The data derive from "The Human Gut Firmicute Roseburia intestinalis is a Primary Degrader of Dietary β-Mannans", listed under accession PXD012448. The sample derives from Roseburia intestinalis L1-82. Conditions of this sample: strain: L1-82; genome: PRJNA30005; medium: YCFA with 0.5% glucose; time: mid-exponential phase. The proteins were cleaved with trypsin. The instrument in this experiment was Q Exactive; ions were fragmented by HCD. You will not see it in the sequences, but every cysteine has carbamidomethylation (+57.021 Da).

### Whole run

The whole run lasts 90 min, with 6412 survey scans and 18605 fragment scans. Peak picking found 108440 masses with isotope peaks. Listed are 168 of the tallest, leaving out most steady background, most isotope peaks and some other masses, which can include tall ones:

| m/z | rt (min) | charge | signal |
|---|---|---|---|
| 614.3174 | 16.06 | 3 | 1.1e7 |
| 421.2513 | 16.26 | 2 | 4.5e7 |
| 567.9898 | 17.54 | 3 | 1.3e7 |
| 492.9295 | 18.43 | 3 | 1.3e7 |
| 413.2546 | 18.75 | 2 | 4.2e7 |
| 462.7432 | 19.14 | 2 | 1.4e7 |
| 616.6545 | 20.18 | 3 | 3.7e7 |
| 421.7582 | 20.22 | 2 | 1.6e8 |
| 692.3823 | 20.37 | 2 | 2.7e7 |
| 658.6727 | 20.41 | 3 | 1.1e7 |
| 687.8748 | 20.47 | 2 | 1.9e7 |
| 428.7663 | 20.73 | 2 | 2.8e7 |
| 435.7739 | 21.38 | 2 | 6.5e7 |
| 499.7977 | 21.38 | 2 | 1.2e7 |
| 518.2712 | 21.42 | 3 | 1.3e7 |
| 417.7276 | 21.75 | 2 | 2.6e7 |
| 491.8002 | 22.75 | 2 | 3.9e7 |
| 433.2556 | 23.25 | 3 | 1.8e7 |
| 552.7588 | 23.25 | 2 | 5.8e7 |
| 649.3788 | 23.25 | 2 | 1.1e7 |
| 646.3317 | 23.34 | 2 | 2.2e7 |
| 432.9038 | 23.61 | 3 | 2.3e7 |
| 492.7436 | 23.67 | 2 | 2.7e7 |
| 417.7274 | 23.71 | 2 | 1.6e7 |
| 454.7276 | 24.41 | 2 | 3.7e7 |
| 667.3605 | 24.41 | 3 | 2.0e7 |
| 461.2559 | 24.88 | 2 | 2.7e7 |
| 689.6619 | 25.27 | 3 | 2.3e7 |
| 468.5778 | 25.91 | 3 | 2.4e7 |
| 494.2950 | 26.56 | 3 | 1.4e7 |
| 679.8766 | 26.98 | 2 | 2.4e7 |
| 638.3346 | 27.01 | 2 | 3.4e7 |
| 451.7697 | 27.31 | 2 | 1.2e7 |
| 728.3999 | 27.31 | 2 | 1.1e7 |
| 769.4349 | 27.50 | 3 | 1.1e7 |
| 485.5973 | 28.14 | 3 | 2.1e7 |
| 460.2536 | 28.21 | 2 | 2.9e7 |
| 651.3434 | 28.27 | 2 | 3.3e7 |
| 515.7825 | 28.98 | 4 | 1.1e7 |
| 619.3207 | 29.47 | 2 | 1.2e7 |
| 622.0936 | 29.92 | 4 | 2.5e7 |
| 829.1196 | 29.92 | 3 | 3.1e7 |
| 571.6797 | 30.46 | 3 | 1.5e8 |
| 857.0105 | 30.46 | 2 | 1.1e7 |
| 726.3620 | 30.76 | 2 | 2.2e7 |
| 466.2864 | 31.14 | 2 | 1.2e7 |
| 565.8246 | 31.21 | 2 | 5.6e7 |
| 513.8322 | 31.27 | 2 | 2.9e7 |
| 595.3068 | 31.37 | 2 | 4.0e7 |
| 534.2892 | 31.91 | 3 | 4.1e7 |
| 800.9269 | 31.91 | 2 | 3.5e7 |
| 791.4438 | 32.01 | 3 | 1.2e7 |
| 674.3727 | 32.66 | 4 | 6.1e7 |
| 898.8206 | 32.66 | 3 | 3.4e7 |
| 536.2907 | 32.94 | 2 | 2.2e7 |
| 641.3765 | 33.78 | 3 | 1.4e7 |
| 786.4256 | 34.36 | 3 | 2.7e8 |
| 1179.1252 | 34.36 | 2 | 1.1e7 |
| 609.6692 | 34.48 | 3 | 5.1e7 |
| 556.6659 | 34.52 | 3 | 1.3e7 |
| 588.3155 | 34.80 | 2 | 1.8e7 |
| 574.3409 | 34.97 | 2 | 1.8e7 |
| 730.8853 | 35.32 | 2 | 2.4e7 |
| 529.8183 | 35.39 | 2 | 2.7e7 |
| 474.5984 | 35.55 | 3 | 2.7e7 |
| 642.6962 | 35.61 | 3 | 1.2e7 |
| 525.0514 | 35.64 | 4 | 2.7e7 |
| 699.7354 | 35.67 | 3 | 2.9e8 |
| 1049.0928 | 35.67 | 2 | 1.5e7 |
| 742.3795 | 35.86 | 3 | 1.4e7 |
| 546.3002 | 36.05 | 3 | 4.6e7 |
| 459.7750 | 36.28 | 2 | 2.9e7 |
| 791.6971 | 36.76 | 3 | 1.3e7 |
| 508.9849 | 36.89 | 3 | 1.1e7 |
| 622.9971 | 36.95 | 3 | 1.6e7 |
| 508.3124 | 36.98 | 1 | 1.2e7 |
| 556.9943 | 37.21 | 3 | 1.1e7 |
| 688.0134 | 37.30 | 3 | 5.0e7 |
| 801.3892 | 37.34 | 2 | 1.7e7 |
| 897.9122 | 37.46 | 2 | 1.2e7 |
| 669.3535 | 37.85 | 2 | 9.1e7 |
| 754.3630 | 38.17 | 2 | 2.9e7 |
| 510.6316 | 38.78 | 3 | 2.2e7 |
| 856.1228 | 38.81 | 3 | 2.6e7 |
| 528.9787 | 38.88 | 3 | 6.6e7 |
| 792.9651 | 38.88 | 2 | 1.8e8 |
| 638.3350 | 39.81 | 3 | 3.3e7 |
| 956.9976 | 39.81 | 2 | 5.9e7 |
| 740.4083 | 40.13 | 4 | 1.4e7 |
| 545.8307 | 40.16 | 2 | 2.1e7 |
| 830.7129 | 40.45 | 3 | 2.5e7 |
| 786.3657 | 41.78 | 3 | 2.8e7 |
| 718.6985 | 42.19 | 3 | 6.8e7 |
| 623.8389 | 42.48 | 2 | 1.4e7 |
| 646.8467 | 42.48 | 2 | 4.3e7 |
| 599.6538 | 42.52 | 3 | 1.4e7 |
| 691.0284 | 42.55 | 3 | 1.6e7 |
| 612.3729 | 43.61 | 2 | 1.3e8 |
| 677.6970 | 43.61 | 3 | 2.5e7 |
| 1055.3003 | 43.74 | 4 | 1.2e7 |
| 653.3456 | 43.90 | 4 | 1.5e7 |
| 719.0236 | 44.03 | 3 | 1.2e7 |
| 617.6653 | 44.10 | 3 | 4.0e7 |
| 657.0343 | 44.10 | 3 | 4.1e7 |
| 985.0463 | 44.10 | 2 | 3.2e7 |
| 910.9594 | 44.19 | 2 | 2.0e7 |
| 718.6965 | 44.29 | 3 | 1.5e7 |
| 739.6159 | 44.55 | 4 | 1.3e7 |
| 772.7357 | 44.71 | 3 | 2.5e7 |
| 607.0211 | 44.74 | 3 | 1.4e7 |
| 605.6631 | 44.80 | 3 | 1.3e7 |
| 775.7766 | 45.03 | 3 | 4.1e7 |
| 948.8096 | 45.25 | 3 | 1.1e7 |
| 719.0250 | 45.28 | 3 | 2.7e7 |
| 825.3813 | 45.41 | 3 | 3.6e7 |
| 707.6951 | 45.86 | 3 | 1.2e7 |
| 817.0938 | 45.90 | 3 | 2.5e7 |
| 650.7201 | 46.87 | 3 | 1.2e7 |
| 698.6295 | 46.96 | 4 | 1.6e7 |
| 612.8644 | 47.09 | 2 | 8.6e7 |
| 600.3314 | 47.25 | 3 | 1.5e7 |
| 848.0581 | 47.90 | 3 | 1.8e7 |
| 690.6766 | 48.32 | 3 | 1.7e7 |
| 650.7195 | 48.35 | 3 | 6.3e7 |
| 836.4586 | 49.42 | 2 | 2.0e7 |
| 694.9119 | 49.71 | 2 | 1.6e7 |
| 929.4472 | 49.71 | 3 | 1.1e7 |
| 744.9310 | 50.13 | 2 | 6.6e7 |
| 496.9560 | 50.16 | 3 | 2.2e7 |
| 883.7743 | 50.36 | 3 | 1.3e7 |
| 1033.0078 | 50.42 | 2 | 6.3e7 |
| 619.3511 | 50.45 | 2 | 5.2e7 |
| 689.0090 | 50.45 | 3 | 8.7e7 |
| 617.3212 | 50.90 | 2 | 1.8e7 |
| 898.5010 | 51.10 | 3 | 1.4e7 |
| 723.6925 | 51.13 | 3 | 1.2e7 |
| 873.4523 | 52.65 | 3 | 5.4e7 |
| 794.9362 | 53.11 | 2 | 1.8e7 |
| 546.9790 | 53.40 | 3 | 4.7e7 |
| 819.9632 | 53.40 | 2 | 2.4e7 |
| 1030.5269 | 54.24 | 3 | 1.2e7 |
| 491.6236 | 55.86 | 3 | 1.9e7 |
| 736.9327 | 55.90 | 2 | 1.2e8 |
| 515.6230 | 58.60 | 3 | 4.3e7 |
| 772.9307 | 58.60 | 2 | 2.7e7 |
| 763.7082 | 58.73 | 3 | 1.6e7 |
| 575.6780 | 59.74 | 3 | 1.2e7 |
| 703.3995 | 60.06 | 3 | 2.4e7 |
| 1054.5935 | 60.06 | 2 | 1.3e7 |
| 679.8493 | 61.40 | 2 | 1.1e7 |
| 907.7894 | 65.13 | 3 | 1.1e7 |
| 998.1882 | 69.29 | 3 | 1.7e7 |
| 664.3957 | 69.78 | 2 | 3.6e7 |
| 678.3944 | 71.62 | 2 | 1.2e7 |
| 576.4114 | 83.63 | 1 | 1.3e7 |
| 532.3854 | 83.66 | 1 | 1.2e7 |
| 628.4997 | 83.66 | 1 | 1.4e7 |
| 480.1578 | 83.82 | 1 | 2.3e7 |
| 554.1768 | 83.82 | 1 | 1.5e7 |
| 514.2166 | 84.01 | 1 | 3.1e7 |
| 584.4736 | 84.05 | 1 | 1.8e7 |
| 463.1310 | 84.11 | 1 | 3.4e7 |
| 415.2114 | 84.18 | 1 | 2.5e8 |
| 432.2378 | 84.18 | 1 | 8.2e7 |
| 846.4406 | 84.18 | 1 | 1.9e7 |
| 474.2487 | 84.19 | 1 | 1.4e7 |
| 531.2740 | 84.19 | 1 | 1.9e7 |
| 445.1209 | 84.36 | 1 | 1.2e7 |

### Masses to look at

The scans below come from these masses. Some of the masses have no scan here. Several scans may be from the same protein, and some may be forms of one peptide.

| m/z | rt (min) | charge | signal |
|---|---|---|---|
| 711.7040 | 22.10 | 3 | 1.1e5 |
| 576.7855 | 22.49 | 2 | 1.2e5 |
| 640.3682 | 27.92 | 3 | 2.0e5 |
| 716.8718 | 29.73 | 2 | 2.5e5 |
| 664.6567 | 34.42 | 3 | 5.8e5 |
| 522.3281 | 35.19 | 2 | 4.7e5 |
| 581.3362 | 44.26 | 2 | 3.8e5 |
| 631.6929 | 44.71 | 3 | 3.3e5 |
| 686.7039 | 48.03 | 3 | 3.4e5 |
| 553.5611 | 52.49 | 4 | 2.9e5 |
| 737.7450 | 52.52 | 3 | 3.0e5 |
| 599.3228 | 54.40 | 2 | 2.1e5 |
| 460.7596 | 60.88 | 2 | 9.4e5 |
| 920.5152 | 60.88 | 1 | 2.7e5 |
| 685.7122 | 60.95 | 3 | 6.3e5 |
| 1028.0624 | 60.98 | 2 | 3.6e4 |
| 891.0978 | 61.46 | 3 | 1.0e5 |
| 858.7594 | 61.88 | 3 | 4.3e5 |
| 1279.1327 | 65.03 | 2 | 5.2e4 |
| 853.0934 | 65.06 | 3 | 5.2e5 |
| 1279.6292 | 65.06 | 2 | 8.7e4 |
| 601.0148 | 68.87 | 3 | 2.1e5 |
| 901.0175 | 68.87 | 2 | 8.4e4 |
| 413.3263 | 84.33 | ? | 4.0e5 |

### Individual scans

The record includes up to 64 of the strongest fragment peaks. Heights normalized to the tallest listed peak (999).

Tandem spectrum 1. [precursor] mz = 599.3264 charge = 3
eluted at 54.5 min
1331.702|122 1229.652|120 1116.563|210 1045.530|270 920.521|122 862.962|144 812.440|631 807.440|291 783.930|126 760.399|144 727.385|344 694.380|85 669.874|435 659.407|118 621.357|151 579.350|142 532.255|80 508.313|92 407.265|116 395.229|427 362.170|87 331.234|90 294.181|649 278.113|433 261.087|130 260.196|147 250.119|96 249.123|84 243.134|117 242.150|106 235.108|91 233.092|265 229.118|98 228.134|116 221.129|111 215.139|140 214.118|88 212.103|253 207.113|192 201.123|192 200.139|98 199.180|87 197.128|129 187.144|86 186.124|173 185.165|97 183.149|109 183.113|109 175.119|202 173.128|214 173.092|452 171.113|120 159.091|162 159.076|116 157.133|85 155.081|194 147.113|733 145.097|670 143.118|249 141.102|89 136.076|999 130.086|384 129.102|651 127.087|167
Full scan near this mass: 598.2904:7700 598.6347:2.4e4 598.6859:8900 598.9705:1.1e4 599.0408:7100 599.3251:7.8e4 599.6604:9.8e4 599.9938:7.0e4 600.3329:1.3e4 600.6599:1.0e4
Sequences that fit:
* ATGLDLRVFEDAITFK: confident, 99%
What each peak is:
147.11,y1
145.10,a2
129.10,y1-H2O
294.18,y2
812.44,y14^2
173.09,b2
669.87,y11^2
395.23,y3
130.09,y1-NH3
727.39,y12^2
212.10,b3-H2O
143.12,GL-CO internal
155.08,b2-H2O
201.12,LD-CO internal
862.96,y15^2
579.35,y5
215.14,IT internal
197.13,IT-H2O internal
783.93,y13^2
171.11,GL internal
159.08,TG internal
221.13,TF-CO internal
229.12,LD internal
508.31,y4
187.14,IT-CO internal
694.38,y6
249.12,TF internal
Likely co-fragmented peptide: YNIWVDFLK (2+), giving y2 260.20, b2 278.11, y3 407.27, y5 621.36, y6 807.44, y7 920.52

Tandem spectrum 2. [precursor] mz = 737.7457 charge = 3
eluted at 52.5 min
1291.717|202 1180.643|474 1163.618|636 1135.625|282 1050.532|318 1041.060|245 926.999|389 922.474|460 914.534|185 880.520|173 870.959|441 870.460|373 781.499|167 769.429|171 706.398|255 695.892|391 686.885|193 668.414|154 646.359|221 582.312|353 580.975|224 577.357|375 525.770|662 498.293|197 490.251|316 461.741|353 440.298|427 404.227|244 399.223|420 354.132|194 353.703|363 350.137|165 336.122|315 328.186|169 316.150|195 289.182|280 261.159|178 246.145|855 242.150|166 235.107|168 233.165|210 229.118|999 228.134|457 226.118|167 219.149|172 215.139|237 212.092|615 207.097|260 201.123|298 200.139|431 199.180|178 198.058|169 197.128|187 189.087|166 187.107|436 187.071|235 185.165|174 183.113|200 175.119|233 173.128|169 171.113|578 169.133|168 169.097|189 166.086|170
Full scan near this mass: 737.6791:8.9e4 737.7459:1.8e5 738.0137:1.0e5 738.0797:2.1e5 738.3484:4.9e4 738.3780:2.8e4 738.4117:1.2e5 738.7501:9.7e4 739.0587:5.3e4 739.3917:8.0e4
Sequences that fit:
* RVLAHETDGALKVFSDLLNI: confident, 99%
What each peak is:
229.12,y2-NH3
246.15,y2
525.77,b10^2
1163.62,b11
922.47,b8
228.13,y2-H2O
870.96,b16^2+i
440.30,b4
695.89,b13^2
927.00,b17^2
577.36,b5
870.46,b16^2
353.70,b6^2
582.31,b11^2
461.74,b8^2
1050.53,b10
490.25,b9^2
1135.63,a11
289.18,b5^2
706.40,b6
404.23,b7^2
646.36,b12^2
1291.72,b12
316.15,SDL internal
686.89,b13-H2O^2
769.43,b14^2
235.11,FS internal
242.15,GAL internal
350.14,FSD internal

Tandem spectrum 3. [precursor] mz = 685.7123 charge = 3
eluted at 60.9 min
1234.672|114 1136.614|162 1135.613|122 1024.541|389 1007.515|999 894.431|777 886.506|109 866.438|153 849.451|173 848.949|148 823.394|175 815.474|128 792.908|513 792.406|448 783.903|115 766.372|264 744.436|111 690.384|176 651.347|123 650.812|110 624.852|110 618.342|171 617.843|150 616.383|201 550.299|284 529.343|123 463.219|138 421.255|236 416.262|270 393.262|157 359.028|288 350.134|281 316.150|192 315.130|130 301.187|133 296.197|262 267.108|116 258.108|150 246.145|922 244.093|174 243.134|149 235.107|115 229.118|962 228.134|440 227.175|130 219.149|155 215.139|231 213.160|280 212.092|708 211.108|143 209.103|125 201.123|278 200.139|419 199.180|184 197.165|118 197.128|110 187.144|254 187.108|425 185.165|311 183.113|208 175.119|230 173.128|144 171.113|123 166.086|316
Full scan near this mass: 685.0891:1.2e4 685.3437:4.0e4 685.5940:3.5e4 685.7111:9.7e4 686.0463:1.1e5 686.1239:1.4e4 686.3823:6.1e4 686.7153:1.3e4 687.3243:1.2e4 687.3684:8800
Against scan 2, this peptide measures about 156.10 Da lighter. The peaks in common include scan 2's y2. Moved by the same mass: scan 2's b5 to 421.26 (b4 here), b6 to 550.30 (b5 here), b8 to 766.37 (b7 here), b10 to 894.43 (b9 here), b11 to 1007.52 (b10 here).
Sequences that fit:
* VLAHETDGALKVFSDLLNI: confident, 99%
What each peak is:
1007.52,b10
229.12,y2-NH3
246.15,y2
894.43,b9
792.91,b15^2+i
792.41,b15^2
228.13,y2-H2O
185.17,a2
550.30,b5
350.13,FSD internal
213.16,b2
766.37,b7
421.26,b4
316.15,SDL internal
823.39,b8
244.09,DGA internal
849.45,b16^2+i
618.34,b12^2+i
1136.61,b11+i
393.26,a4
866.44,a9
617.84,b12^2
848.95,b16^2
463.22,FSDL internal
651.35,b6
1135.61,b11
1234.67,b12
Likely co-fragmented peptide: TGLSIDDM[Oxidation]DLIEANEAFAAQSIAVAR (4+), giving y1 175.12, y4 416.26, y5 529.34, y7 744.44, y8 815.47, y9 886.51

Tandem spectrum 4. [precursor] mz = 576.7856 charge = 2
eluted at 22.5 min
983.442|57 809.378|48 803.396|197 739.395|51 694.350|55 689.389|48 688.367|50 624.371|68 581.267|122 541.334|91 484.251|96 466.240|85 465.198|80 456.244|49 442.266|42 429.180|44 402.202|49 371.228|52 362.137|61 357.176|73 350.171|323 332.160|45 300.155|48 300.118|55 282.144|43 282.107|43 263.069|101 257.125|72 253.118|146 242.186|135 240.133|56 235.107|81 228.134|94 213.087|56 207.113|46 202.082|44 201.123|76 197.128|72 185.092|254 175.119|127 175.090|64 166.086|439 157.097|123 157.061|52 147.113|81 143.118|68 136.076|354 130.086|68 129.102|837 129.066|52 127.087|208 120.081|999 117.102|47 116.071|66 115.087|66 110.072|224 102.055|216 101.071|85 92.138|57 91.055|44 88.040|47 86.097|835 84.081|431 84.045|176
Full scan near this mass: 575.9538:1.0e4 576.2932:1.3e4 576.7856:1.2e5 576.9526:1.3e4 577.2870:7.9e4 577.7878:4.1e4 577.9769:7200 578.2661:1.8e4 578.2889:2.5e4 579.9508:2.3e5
Sequences that fit:
* LKEAVM[Oxidation]DPSF: confident, 99%
What each peak is:
120.08,imm(F)
86.10,imm(L/I)
166.09,y1
84.08,imm(K-NH3)
350.17,y3
102.06,imm(E)
803.40,b7
84.05,imm(E-H2O)
253.12,y2
242.19,b2
541.33,b5
235.11,y2-H2O
465.20,y4
624.37,b6-CH4SO
362.14,VM[Oxidation]D internal
300.12,DPS internal
371.23,b3
739.40,b7-CH4SO
688.37,b6
402.20,b7^2
300.16,EAV internal
88.04,imm(D)
332.16,y3-H2O
282.14,EAV-H2O internal
282.11,DPS-H2O internal
442.27,b4

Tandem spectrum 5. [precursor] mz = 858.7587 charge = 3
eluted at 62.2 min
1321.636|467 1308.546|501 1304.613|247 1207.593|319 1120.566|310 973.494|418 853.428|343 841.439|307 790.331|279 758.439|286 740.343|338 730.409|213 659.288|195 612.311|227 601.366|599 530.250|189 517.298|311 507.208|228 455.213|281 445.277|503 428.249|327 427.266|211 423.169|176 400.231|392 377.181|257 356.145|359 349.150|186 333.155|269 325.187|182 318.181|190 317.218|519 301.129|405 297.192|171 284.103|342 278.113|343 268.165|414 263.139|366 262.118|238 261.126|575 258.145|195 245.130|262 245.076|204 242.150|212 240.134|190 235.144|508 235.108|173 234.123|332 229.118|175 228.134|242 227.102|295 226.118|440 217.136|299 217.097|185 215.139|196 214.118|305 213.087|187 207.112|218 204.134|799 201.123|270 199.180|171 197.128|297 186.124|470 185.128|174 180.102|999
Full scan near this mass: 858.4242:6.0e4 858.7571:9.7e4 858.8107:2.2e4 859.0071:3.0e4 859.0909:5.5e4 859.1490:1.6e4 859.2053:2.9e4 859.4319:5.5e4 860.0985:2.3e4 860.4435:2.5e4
Sequences that fit:
* IM[Oxidation]FQGFLWNVNSFDQEGVQLGK via the M+1 peak: fairly confident, 95%
What each peak is:
204.13,y2
601.37,y6
261.13,b2
317.22,y3
445.28,y4
186.12,y2-H2O
1321.64,y12
973.49,y9
853.43,b7
740.34,b6
428.25,y4-NH3
1207.59,y11
1120.57,y10
841.44,y8-NH3
197.13,b2-CH4SO
333.16,FQG internal
1304.61,y12-NH3
730.41,y7
427.27,y4-H2O
318.18,GFL internal
349.15,NSF internal
423.17,M[Oxidation]FQ internal

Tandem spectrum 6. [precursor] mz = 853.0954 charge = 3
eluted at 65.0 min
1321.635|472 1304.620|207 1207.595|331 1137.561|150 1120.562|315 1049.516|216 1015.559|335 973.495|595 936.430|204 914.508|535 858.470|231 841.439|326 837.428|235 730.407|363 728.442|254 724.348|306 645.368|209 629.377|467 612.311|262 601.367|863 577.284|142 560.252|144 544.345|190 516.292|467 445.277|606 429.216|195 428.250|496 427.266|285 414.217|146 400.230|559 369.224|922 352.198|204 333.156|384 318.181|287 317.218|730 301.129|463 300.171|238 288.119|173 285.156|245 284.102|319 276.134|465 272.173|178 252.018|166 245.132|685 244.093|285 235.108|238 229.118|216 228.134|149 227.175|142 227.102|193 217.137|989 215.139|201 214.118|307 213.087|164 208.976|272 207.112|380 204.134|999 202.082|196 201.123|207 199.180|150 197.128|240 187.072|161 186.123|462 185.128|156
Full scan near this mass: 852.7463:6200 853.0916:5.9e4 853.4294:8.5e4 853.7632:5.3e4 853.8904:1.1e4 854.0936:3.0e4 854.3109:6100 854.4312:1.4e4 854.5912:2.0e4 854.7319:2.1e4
Sequences that fit:
* IMFQGFLWNVNSFDQEGVQLGK: confident, 99%
What each peak is:
204.13,y2
217.14,a2
601.37,y6
317.22,y3
245.13,b2
445.28,y4
973.50,y9
428.25,y4-NH3
1321.64,y12
276.13,FQ internal
301.13,WN internal
186.12,y2-H2O
333.16,FQG internal
207.11,SF-CO internal
730.41,y7
1207.60,y11
841.44,y8-NH3
1120.56,y10
214.12,NV internal
724.35,b6
318.18,GFL internal
244.09,DQ internal
427.27,y4-H2O
285.16,GVQ internal
235.11,SF internal
300.17,LW internal
837.43,b7
858.47,y8
1304.62,y12-NH3
202.08,NS internal
544.35,y5
187.07,EG internal
1137.56,b9
228.13,VQ internal
560.25,b5-NH3
577.28,b5

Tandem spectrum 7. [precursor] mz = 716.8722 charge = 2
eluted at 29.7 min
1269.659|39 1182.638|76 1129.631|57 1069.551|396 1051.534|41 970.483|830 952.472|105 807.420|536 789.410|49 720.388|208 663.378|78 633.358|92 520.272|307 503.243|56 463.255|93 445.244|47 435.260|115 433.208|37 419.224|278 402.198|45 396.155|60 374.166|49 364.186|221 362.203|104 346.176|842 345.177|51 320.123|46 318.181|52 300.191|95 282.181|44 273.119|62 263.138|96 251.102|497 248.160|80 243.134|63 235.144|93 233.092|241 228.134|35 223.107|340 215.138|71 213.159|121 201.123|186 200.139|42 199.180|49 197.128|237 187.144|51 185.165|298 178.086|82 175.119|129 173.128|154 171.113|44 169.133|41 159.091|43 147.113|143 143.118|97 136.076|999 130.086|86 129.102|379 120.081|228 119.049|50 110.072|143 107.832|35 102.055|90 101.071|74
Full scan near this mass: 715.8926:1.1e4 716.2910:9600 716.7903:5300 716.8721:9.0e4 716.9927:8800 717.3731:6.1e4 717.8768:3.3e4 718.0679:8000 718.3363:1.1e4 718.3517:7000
Sequences that fit:
* YSIVYSSLTGNTK: confident, 99%
What each peak is:
136.08,imm(Y)
346.18,b3-H2O
970.48,y9
807.42,y8
251.10,b2
1069.55,y10
129.10,y1-H2O
223.11,a2
520.27,y5
185.17,IV-CO internal
419.22,y4
233.09,b2-H2O
197.13,LT-H2O internal
364.19,b3
720.39,y7
201.12,SI internal
173.13,SI-CO internal
147.11,y1
213.16,IV internal
435.26,a4
952.47,y9-H2O
362.20,y3
263.14,VY internal
300.19,SIV internal
235.14,VY-CO internal
463.26,b4
633.36,y6
130.09,y1-NH3
248.16,y2
1182.64,y11
215.14,LT internal
273.12,TGN internal
503.24,y5-NH3
187.14,LT-CO internal
345.18,y3-NH3
789.41,y8-H2O
374.17,TGNT internal
445.24,b4-H2O
402.20,y4-NH3
282.18,SIV-H2O internal
1051.53,y10-H2O
1269.66,y12

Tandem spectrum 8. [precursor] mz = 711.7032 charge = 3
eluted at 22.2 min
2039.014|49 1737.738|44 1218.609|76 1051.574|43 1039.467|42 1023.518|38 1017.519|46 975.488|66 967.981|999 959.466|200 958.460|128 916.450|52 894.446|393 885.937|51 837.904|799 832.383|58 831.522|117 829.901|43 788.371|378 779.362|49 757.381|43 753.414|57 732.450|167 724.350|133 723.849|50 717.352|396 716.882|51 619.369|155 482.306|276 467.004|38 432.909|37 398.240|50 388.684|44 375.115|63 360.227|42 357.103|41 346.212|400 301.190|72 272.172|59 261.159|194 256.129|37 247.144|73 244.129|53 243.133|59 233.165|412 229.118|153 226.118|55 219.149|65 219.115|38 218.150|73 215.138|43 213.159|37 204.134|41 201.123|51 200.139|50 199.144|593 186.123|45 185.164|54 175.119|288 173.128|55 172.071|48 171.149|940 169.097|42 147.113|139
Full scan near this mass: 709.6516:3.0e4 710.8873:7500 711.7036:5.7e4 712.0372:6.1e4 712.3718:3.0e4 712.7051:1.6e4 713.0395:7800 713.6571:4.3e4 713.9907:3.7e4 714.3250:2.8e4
Sequences that fit:
* VVFIVETNRDKDGNELER: confident, 99%
What each peak is:
967.98,y16^2
171.15,a2
837.90,y14^2
199.14,b2
233.17,FI-CO internal
346.21,b3
717.35,y6
894.45,y15^2
788.37,y13^2
175.12,y1
959.47,y16-NH3^2
261.16,FI internal
229.12,VE internal
247.14,VF internal
219.15,VF-CO internal
243.13,EL internal
832.38,y7
185.16,IV-CO internal
244.13,DK internal
201.12,VE-CO internal
885.94,y15-NH3^2
723.85,y12^2
779.36,y13-H2O^2
172.07,GN internal
1017.52,y17^2
215.14,EL-CO internal
360.23,VFI internal
213.16,IV internal

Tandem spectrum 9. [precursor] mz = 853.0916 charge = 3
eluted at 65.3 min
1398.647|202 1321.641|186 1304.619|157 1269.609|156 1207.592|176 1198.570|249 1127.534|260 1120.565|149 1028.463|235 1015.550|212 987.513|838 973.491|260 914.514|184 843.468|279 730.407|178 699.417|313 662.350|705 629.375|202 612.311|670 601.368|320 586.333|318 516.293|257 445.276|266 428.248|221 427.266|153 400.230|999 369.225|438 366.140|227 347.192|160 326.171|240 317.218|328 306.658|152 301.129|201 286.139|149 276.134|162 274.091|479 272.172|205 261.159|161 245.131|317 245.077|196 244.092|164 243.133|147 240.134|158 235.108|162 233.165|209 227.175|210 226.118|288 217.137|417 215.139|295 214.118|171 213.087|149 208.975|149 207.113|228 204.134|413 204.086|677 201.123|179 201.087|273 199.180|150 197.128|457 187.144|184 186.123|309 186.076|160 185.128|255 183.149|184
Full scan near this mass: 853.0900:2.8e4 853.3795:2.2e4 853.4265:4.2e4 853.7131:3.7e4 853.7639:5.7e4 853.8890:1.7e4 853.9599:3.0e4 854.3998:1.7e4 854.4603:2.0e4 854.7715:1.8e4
The same precursor as scan 6 and at about the same time. Shared peaks include scan 6's y3, y4, y6, y7, y9, y10, y11 and y12.
Sequences that fit:
* IMFQGFLWNVNSFDQEGVQLGK: fairly confident, 90%
What each peak is:
217.14,a2
204.13,y2
317.22,y3
601.37,y6
245.13,b2
186.12,y2-H2O
445.28,y4
973.49,y9
428.25,y4-NH3
1321.64,y12
730.41,y7
1207.59,y11
1304.62,y12-NH3
427.27,y4-H2O
1120.57,y10

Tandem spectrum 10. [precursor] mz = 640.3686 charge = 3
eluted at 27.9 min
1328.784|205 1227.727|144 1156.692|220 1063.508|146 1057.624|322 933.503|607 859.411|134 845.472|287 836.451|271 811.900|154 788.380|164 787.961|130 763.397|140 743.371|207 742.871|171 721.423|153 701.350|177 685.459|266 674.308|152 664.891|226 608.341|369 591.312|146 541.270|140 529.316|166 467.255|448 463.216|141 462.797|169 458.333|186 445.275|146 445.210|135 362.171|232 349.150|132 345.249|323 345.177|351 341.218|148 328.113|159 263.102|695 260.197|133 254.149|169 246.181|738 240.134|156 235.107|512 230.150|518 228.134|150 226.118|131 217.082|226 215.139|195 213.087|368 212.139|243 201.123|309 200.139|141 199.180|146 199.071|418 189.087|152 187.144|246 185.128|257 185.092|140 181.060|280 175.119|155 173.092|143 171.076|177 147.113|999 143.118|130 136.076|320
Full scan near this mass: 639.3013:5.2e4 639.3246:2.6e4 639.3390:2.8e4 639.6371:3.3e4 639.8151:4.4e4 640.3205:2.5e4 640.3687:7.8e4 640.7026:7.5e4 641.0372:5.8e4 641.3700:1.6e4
Sequences that fit:
* TKDFVTAVDEKNIIVVK: confident, 99%
What each peak is:
147.11,y1
246.18,y2
230.15,b2
345.18,b3
345.25,y3
1057.62,y9
845.47,y15^2
685.46,y6
212.14,b2-H2O
362.17,DFV internal
664.89,y12^2
1156.69,y10
1328.78,y12
458.33,y4
462.80,y8-H2O^2
529.32,y9^2
341.22,NII internal
591.31,b5
1227.73,y11
173.09,b3^2
463.22,DFVT internal
763.40,b7
787.96,y14^2

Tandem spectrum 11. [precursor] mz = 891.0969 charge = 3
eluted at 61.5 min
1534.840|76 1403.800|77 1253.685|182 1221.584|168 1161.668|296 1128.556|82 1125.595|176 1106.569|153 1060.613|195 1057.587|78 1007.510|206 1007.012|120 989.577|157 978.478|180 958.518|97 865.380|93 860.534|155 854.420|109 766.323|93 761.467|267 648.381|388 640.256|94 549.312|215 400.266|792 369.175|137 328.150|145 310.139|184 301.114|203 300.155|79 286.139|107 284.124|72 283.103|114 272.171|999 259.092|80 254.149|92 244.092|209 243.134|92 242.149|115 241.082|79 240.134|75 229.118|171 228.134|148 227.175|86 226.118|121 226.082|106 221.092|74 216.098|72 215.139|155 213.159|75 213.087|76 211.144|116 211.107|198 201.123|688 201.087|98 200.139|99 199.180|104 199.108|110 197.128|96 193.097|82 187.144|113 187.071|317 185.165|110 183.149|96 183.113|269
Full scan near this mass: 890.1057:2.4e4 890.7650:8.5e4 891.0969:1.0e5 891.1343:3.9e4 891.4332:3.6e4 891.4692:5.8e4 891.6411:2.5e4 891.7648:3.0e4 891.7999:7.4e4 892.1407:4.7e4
Sequences that fit:
* EVGENEGYEEMNKTAEVIVNLFR via the M+1 peak: confident, 99%
What each peak is:
201.12,a2
648.38,y5
1161.67,y10
761.47,y6
549.31,y4
1007.51,y17^2+i
301.11,GEN internal
211.11,b2-H2O
1060.61,y9
229.12,b2
1221.58,y21^2
989.58,y8
860.53,y7
1007.01,y17^2
283.10,GEN-H2O internal
286.14,b3
640.26,b6-H2O
1128.56,y19^2
300.16,AEV internal
1403.80,y12
1534.84,y13

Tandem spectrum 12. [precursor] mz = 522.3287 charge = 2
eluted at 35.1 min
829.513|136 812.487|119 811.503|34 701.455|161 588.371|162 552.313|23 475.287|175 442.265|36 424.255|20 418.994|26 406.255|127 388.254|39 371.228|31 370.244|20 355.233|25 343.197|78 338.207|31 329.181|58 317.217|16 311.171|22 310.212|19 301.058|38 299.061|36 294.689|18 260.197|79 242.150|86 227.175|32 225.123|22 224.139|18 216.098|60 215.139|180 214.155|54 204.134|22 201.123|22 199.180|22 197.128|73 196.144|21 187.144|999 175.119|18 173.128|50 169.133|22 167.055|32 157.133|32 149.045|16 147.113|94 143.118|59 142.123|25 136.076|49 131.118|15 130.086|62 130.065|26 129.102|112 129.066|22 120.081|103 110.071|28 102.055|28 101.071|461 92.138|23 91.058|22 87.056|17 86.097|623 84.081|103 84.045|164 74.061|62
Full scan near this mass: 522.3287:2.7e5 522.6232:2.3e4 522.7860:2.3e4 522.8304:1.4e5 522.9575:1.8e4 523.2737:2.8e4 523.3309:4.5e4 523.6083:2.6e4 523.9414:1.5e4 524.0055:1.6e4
Sequences that fit:
* TLQLLSQLK: confident, 99%
What each peak is:
187.14,a2
86.10,imm(L/I)
101.07,imm(Q)
215.14,b2
475.29,y4
84.05,imm(Q-NH3)
588.37,y5
701.46,y6
829.51,y7
406.26,y7-H2O^2
812.49,y7-NH3
129.10,y1-H2O
84.08,imm(K-NH3)
147.11,y1
242.15,LQ internal
260.20,y2
343.20,b3
197.13,b2-H2O
130.09,y1-NH3
74.06,a1
216.10,SQ internal
329.18,LSQ internal
214.16,LQ-CO internal
173.13,LS-CO internal
388.25,y3
442.27,QLLS internal
811.50,y7-H2O
227.18,LL internal
371.23,y3-NH3
355.23,LQL internal
201.12,LS internal
199.18,LL-CO internal
311.17,LSQ-H2O internal
370.24,y3-H2O
294.69,y5^2

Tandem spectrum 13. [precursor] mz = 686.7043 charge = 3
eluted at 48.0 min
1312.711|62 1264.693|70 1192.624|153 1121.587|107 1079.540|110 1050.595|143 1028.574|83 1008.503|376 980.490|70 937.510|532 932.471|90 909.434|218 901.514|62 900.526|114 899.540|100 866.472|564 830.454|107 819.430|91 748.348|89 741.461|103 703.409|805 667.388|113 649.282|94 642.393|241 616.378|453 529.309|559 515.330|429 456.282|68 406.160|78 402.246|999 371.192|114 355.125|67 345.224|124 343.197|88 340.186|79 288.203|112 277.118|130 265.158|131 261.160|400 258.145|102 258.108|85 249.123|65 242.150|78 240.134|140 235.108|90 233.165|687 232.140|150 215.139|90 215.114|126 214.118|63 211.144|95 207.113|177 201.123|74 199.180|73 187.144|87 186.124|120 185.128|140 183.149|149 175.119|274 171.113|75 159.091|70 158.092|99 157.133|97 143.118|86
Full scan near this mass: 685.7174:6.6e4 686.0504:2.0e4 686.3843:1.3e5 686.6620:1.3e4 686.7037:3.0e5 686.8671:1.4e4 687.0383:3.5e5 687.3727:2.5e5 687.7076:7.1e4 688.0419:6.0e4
Sequences that fit:
* IFFEEKDVIAYSTLGIGR: confident, 99%
What each peak is:
402.25,y4
703.41,y7
233.17,a2
866.47,y8
937.51,y9
616.38,y6
515.33,y5
261.16,b2
1008.50,b8
175.12,y1
909.43,b7
207.11,AY-CO internal
1192.62,b10
232.14,y2
1050.60,y10
240.13,EK-H2O internal
277.12,FE internal
215.11,y2-NH3
345.22,y3
1121.59,b9
258.15,EK internal
158.09,y1-NH3
215.14,TL internal
235.11,AY internal
343.20,KDV internal
187.14,TL-CO internal
143.12,LG-CO internal
406.16,FEE internal
171.11,LG internal
1264.69,y12
456.28,KDVI internal
249.12,FE-CO internal
Likely co-fragmented peptide: IAGEIYTAPIEGTVLPGVTR (3+), giving b2 185.13, b3 242.15, b4 371.19, y5 529.31, y6 642.39, y7 741.46, y10 1028.57

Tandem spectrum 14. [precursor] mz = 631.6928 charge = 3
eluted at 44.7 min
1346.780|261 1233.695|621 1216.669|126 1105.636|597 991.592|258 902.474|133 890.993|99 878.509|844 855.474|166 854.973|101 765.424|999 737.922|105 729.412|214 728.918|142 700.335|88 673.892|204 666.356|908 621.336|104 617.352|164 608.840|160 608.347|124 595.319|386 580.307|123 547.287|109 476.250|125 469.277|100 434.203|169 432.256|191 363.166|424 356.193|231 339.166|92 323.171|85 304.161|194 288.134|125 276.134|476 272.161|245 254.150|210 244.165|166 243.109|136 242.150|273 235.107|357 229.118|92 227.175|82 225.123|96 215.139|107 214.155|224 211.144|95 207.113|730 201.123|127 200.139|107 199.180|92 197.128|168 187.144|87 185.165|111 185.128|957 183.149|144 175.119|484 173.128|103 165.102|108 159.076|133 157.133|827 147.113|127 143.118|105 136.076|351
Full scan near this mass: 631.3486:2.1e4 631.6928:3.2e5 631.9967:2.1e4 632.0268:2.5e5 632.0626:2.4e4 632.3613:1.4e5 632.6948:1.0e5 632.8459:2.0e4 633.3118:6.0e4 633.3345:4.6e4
Sequences that fit:
* IASFQIQNLLVAYKER: confident, 99%
What each peak is:
765.42,y6
185.13,b2
666.36,y5
878.51,y7
157.13,a2
207.11,SF-CO internal
1233.70,y10
1105.64,y9
175.12,y1
276.13,FQ internal
363.17,SFQ internal
595.32,y4
235.11,SF internal
136.08,imm(Y)
242.15,QI internal
1346.78,y11
991.59,y8
272.16,b3
356.19,IQN internal
214.16,QI-CO internal
729.41,y12-NH3^2
254.15,b3-H2O
673.89,y11^2
304.16,y2
432.26,y3
434.20,ASFQ internal
855.47,y14^2+i
244.17,a3
617.35,y10^2
608.84,y10-NH3^2
728.92,y12-H2O^2
243.11,QN internal
159.08,AS internal
902.47,b8
1216.67,y10-NH3
476.25,SFQI internal
608.35,y10-H2O^2
547.29,b5
737.92,y12^2
854.97,y14^2
469.28,IQNL internal
199.18,LL-CO internal
227.18,LL internal

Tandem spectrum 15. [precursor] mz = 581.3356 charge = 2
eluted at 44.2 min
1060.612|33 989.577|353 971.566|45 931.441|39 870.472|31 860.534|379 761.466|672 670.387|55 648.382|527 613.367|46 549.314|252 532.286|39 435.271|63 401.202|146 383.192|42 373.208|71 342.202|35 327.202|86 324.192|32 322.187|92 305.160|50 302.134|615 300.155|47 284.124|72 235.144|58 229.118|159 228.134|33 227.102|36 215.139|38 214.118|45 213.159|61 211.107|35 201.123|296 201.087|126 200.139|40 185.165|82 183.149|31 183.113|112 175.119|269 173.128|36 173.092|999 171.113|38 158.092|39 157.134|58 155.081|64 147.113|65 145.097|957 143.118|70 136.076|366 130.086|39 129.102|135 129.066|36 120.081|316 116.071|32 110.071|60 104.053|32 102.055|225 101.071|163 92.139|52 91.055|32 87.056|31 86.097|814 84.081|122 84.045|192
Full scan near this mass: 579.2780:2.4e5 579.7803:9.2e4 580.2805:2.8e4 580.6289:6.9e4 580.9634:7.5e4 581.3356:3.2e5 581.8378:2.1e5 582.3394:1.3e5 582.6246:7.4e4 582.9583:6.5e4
Sequences that fit:
* TAEVIVNLFR: confident, 99%
What each peak is:
173.09,b2
145.10,a2
86.10,imm(L/I)
761.47,y6
302.13,b3
648.38,y5
860.53,y7
989.58,y8
120.08,imm(F)
201.12,EV-CO internal
175.12,y1
549.31,y4
102.06,imm(E)
84.05,imm(E-H2O)
229.12,EV internal
401.20,b4
201.09,AE internal
322.19,y2
327.20,IVN internal
185.17,VI-CO internal
284.12,b3-H2O
373.21,a4
155.08,b2-H2O
435.27,y3
213.16,VI internal
305.16,y2-NH3
300.16,AEV internal
971.57,y8-H2O
214.12,VN internal
383.19,b4-H2O
200.14,NL-CO internal
158.09,y1-NH3
532.29,y4-NH3
211.11,EV-H2O internal
342.20,EVI internal
228.13,NL internal
1060.61,y9
324.19,EVI-H2O internal
87.06,imm(N)

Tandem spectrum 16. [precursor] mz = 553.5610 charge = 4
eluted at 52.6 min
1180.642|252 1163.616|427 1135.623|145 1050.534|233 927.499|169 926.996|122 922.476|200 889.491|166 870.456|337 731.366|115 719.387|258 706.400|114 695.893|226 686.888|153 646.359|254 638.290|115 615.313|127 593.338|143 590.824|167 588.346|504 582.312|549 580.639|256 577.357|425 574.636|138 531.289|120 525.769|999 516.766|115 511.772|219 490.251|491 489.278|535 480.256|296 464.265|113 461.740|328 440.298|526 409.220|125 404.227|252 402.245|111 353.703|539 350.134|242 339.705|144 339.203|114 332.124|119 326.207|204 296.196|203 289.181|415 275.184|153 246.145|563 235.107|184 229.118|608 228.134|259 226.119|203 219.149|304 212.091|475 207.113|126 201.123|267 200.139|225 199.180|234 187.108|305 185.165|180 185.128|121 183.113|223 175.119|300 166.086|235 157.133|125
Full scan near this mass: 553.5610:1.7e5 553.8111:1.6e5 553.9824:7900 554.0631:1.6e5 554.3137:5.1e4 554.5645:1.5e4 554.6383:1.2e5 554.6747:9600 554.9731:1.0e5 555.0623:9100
Same neutral mass as scan 2, in a different charge state and at about the same time. Recurring here: that scan's b10^2, b11, b11^2, b12^2, b13^2, b16^2, b17^2 and y2.
Sequences that fit:
* RVLAHETDGALKVFSDLLNI: confident, 99%
What each peak is:
525.77,b10^2
229.12,y2-NH3
246.15,y2
582.31,b11^2
353.70,b6^2
440.30,b4
490.25,b9^2
1163.62,b11
577.36,b5
289.18,b5^2
870.46,b16^2
461.74,b8^2
228.13,y2-H2O
580.64,b16^3
646.36,b12^2
404.23,b7^2
350.13,FSD internal
1050.53,b10
695.89,b13^2
922.48,b8
235.11,FS internal
927.50,b17^2+i
686.89,b13-H2O^2
1135.62,a11
207.11,FS-CO internal
157.13,LA-CO internal
927.00,b17^2
185.13,LA internal
332.12,FSD-H2O internal
516.77,b10-H2O^2
706.40,b6
464.27,b13^3

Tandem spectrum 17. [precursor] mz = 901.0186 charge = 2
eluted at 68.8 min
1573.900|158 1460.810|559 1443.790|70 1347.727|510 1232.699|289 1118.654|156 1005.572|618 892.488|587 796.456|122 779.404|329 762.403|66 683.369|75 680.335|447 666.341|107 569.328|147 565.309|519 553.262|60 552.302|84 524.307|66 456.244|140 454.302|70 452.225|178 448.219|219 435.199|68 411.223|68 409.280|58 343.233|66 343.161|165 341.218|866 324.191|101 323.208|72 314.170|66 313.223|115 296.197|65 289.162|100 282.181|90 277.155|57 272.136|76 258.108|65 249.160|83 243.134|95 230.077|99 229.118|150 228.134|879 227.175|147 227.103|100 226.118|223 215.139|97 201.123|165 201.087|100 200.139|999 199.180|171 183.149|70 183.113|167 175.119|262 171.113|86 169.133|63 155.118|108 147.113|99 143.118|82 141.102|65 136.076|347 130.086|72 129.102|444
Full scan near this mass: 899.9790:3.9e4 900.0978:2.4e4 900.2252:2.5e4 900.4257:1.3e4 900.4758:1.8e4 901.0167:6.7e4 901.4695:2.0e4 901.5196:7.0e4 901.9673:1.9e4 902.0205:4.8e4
Sequences that fit:
* NLLLDNLLLVDIYNR: confident, 99%
What each peak is:
200.14,a2
228.13,b2
341.22,b3
1005.57,y8
892.49,y7
1460.81,y12
565.31,y4
1347.73,y11
680.34,y5
136.08,imm(Y)
779.40,y6
1232.70,y10
175.12,y1
452.23,y3
199.18,LL-CO internal
343.16,LDN internal
201.12,LD-CO internal
1573.90,y13
1118.65,y9
229.12,LD internal
569.33,b5
227.18,LL internal
456.24,LLDN internal
796.46,b7
313.22,a3
666.34,b6-NH3
324.19,b3-NH3
289.16,y2
230.08,DN internal
552.30,b5-NH3
249.16,IY-CO internal
272.14,y2-NH3
683.37,b6
323.21,b3-H2O
454.30,b4
1443.79,y12-NH3
435.20,y3-NH3
277.16,IY internal

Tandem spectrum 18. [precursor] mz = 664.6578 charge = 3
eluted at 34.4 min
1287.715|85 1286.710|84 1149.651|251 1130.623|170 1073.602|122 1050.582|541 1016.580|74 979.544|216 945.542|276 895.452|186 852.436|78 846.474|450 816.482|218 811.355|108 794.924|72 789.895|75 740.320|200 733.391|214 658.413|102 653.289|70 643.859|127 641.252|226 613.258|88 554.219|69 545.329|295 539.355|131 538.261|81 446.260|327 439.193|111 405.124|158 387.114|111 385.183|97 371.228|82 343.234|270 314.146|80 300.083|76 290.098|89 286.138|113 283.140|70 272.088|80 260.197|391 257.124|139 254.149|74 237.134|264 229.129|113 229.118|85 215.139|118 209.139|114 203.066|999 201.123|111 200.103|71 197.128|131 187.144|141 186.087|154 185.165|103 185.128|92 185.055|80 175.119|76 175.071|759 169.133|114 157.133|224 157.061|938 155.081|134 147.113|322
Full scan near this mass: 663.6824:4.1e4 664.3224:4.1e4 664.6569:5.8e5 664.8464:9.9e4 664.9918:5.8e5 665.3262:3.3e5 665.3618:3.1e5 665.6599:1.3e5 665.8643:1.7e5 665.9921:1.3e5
Sequences that fit:
* SDSDSDVHVAYGTIVGEIK: confident, 99%
What each peak is:
203.07,b2
175.07,a2
1050.58,y10
260.20,y2
446.26,y4
147.11,y1
545.33,y5
237.13,VH internal
1149.65,y11
816.48,y8
979.54,y9
895.45,y17^2
405.12,b4
187.14,TI-CO internal
197.13,TI-H2O internal
643.86,y12^2
215.14,TI internal
209.14,VH-CO internal
286.14,VGE internal
439.19,SDVH internal
387.11,b4-H2O
658.41,y6
290.10,b3
1287.72,y12+i
1286.71,y12
371.23,y3-H2O
185.06,b2-H2O
272.09,b3-H2O
Likely co-fragmented peptide: GAAGGAVLCAELLK (2+), giving b3 200.10, b4 257.12, b5 314.15, b6 385.18, y6 733.39, y7 846.47, y8 945.54, y9 1016.58, y10 1073.60, y11 1130.62

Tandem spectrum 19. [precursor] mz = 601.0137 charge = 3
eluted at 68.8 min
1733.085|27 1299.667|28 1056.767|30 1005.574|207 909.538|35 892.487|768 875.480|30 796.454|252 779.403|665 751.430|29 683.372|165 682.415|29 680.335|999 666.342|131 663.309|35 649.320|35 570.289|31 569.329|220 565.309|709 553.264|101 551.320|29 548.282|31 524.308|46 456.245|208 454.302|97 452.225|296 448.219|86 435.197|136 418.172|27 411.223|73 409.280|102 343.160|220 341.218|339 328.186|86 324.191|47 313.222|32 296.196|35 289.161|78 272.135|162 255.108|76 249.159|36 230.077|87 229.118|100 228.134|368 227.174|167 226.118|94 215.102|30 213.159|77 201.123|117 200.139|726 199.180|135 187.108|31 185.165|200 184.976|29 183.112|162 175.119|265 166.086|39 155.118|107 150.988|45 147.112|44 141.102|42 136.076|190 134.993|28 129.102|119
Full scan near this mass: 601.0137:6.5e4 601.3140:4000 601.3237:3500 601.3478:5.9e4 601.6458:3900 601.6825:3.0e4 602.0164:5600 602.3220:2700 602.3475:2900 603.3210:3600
The same neutral mass as scan 17, at another charge and at about the same time. The peaks in common include that scan's y1, y2, y3, y4, y5, y6, y7 and y8.
Sequences that fit:
* NLLLDNLLLVDIYNR: confident, 99%
What each peak is:
680.34,y5
892.49,y7
200.14,a2
565.31,y4
779.40,y6
228.13,b2
341.22,b3
452.23,y3
175.12,y1
796.45,b7
569.33,b5
343.16,LDN internal
456.25,LLDN internal
1005.57,y8
185.17,LV-CO internal
136.08,imm(Y)
227.17,LL internal
683.37,b6
272.14,y2-NH3
435.20,y3-NH3
199.18,LL-CO internal
666.34,b6-NH3
201.12,LD-CO internal
229.12,LD internal
454.30,b4
230.08,DN internal
328.19,LVD internal
289.16,y2
213.16,LV internal
324.19,b3-NH3
663.31,y5-NH3
909.54,b8
313.22,a3
187.11,VD-CO internal
548.28,y4-NH3
215.10,VD internal
551.32,b5-H2O

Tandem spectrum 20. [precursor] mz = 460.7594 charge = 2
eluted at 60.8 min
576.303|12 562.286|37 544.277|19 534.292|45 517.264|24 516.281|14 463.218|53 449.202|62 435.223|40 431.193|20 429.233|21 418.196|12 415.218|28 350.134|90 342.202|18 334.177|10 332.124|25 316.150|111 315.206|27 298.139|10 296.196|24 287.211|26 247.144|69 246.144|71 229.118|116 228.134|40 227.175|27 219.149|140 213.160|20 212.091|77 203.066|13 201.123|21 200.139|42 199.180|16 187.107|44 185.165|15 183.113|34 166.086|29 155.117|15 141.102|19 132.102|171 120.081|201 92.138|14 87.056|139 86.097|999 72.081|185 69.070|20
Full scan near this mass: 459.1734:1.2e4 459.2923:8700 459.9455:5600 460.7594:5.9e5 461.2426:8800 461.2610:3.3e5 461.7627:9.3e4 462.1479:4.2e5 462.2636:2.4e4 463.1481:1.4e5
Sequences that fit:
* VFSDLLNI: confident, 99%
What each peak is:
86.10,imm(L/I)
120.08,imm(F)
72.08,imm(V)
132.10,y1
219.15,a2
87.06,imm(N)
229.12,y2-NH3
316.15,SDL internal
350.13,FSD internal
246.14,y2
247.14,b2
449.20,b4
463.22,FSDL internal
534.29,a5
228.13,y2-H2O
562.29,b5
227.18,LL internal
332.12,FSD-H2O internal
429.23,SDLL internal
431.19,b4-H2O
544.28,b5-H2O
342.20,y3-NH3
199.18,LL-CO internal
203.07,SD internal
298.14,SDL-H2O internal
334.18,b3

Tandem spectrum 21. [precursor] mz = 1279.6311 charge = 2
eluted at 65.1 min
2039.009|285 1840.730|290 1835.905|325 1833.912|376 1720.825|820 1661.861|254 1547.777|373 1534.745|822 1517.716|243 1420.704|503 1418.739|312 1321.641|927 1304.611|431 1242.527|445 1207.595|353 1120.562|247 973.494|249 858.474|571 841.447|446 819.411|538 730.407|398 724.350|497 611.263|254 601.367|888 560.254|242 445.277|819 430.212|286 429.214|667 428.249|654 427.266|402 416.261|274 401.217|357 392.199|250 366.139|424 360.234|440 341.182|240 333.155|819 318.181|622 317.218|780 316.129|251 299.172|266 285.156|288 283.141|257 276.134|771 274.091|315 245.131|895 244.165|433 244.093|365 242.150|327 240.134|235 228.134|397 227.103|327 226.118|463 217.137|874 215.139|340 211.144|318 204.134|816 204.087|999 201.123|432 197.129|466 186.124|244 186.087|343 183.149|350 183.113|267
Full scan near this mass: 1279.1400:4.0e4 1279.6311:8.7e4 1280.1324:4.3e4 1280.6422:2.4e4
Sequences that fit:
* IMFQGFLWNVNSFDQEGVQLGK via the M+1 peak: confident, 99%
What each peak is:
1321.64,y12
245.13,b2
601.37,y6
217.14,a2
1534.75,y14
1720.83,y15
445.28,y4
333.16,FQG internal
204.13,y2
317.22,y3
276.13,FQ internal
428.25,y4-NH3
318.18,GFL internal
858.47,y8
1420.70,y13
724.35,b6
841.45,y8-NH3
1304.61,y12-NH3
427.27,y4-H2O
730.41,y7
228.13,VQ internal
1833.91,y16
244.09,DQ internal
1207.60,y11
186.09,QG internal
242.15,QL internal
285.16,GVQ internal
299.17,QLG internal
392.20,b3
973.49,y9
1120.56,y10
186.12,y2-H2O
1517.72,y14-NH3
560.25,b5-NH3

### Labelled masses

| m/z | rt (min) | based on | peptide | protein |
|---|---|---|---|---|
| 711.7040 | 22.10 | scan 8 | VVFIVETNRDKDGNELER | Carbohydrate diacid regulator (C7G5A5) |
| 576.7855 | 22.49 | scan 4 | LKEAVM[Oxidation]DPSF | Flavodoxin-like domain-containing protein (C7G947) |
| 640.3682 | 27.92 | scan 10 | TKDFVTAVDEKNIIVVK | Carbohydrate diacid regulator (C7G5A5) |
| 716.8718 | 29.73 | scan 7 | YSIVYSSLTGNTK | Flavodoxin-like domain-containing protein (C7G947) |
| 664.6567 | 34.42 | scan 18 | SDSDSDVHVAYGTIVGEIK | Carbohydrate diacid regulator (C7G5A5) |
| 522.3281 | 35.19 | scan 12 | TLQLLSQLK | Flavodoxin-like domain-containing protein (C7G947) |
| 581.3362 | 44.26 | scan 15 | TAEVIVNLFR | Carbohydrate diacid regulator (C7G5A5) |
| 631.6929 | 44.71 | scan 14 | IASFQIQNLLVAYKER | Carbohydrate diacid regulator (C7G5A5) |
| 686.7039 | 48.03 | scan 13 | IFFEEKDVIAYSTLGIGR | Carbohydrate diacid regulator (C7G5A5) |
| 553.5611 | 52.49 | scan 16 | RVLAHETDGALKVFSDLLNI | pgi |
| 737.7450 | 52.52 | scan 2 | RVLAHETDGALKVFSDLLNI | pgi |
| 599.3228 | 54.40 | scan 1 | ATGLDLRVFEDAITFK | Carbohydrate diacid regulator (C7G5A5) |
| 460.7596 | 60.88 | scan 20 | VFSDLLNI | pgi |
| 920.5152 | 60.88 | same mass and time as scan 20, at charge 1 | VFSDLLNI | pgi |
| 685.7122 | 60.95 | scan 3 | VLAHETDGALKVFSDLLNI | pgi |
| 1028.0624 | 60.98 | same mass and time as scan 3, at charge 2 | VLAHETDGALKVFSDLLNI | pgi |
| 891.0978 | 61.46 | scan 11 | EVGENEGYEEMNKTAEVIVNLFR via the M+1 peak | Carbohydrate diacid regulator (C7G5A5) |
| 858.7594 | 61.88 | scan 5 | IM[Oxidation]FQGFLWNVNSFDQEGVQLGK via the M+1 peak | pgi |
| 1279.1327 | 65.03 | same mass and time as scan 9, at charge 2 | IMFQGFLWNVNSFDQEGVQLGK | pgi |
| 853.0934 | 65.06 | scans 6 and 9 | IMFQGFLWNVNSFDQEGVQLGK | pgi |
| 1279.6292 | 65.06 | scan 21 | IMFQGFLWNVNSFDQEGVQLGK via the M+1 peak | pgi |
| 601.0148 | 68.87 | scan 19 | NLLLDNLLLVDIYNR | Carbohydrate diacid regulator (C7G5A5) |
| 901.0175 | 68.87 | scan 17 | NLLLDNLLLVDIYNR | Carbohydrate diacid regulator (C7G5A5) |
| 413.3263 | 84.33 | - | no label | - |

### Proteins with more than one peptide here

- Scans 1, 8, 10, 11, 13, 14, 15, 17, 18 and 19: 9 peptides of Carbohydrate diacid regulator (cdaR_1, C7G5A5). These scans cover residues 92-107, 116-130, 143-160, 169-227, 245-262 and 330-345 of its 362 residues.
- Scans 2, 3, 5, 6, 9, 16, 20 and 21: 4 peptides of Glucose-6-phosphate isomerase (pgi, C7GBK3). These scans cover residues 502-523 and 528-547 of its 547 residues.
- Scans 4, 7 and 12: 3 peptides of Flavodoxin-like domain-containing protein (RIL182_04070, C7G947). These scans cover residues 6-18, 64-72 and 161-170 of its 170 residues.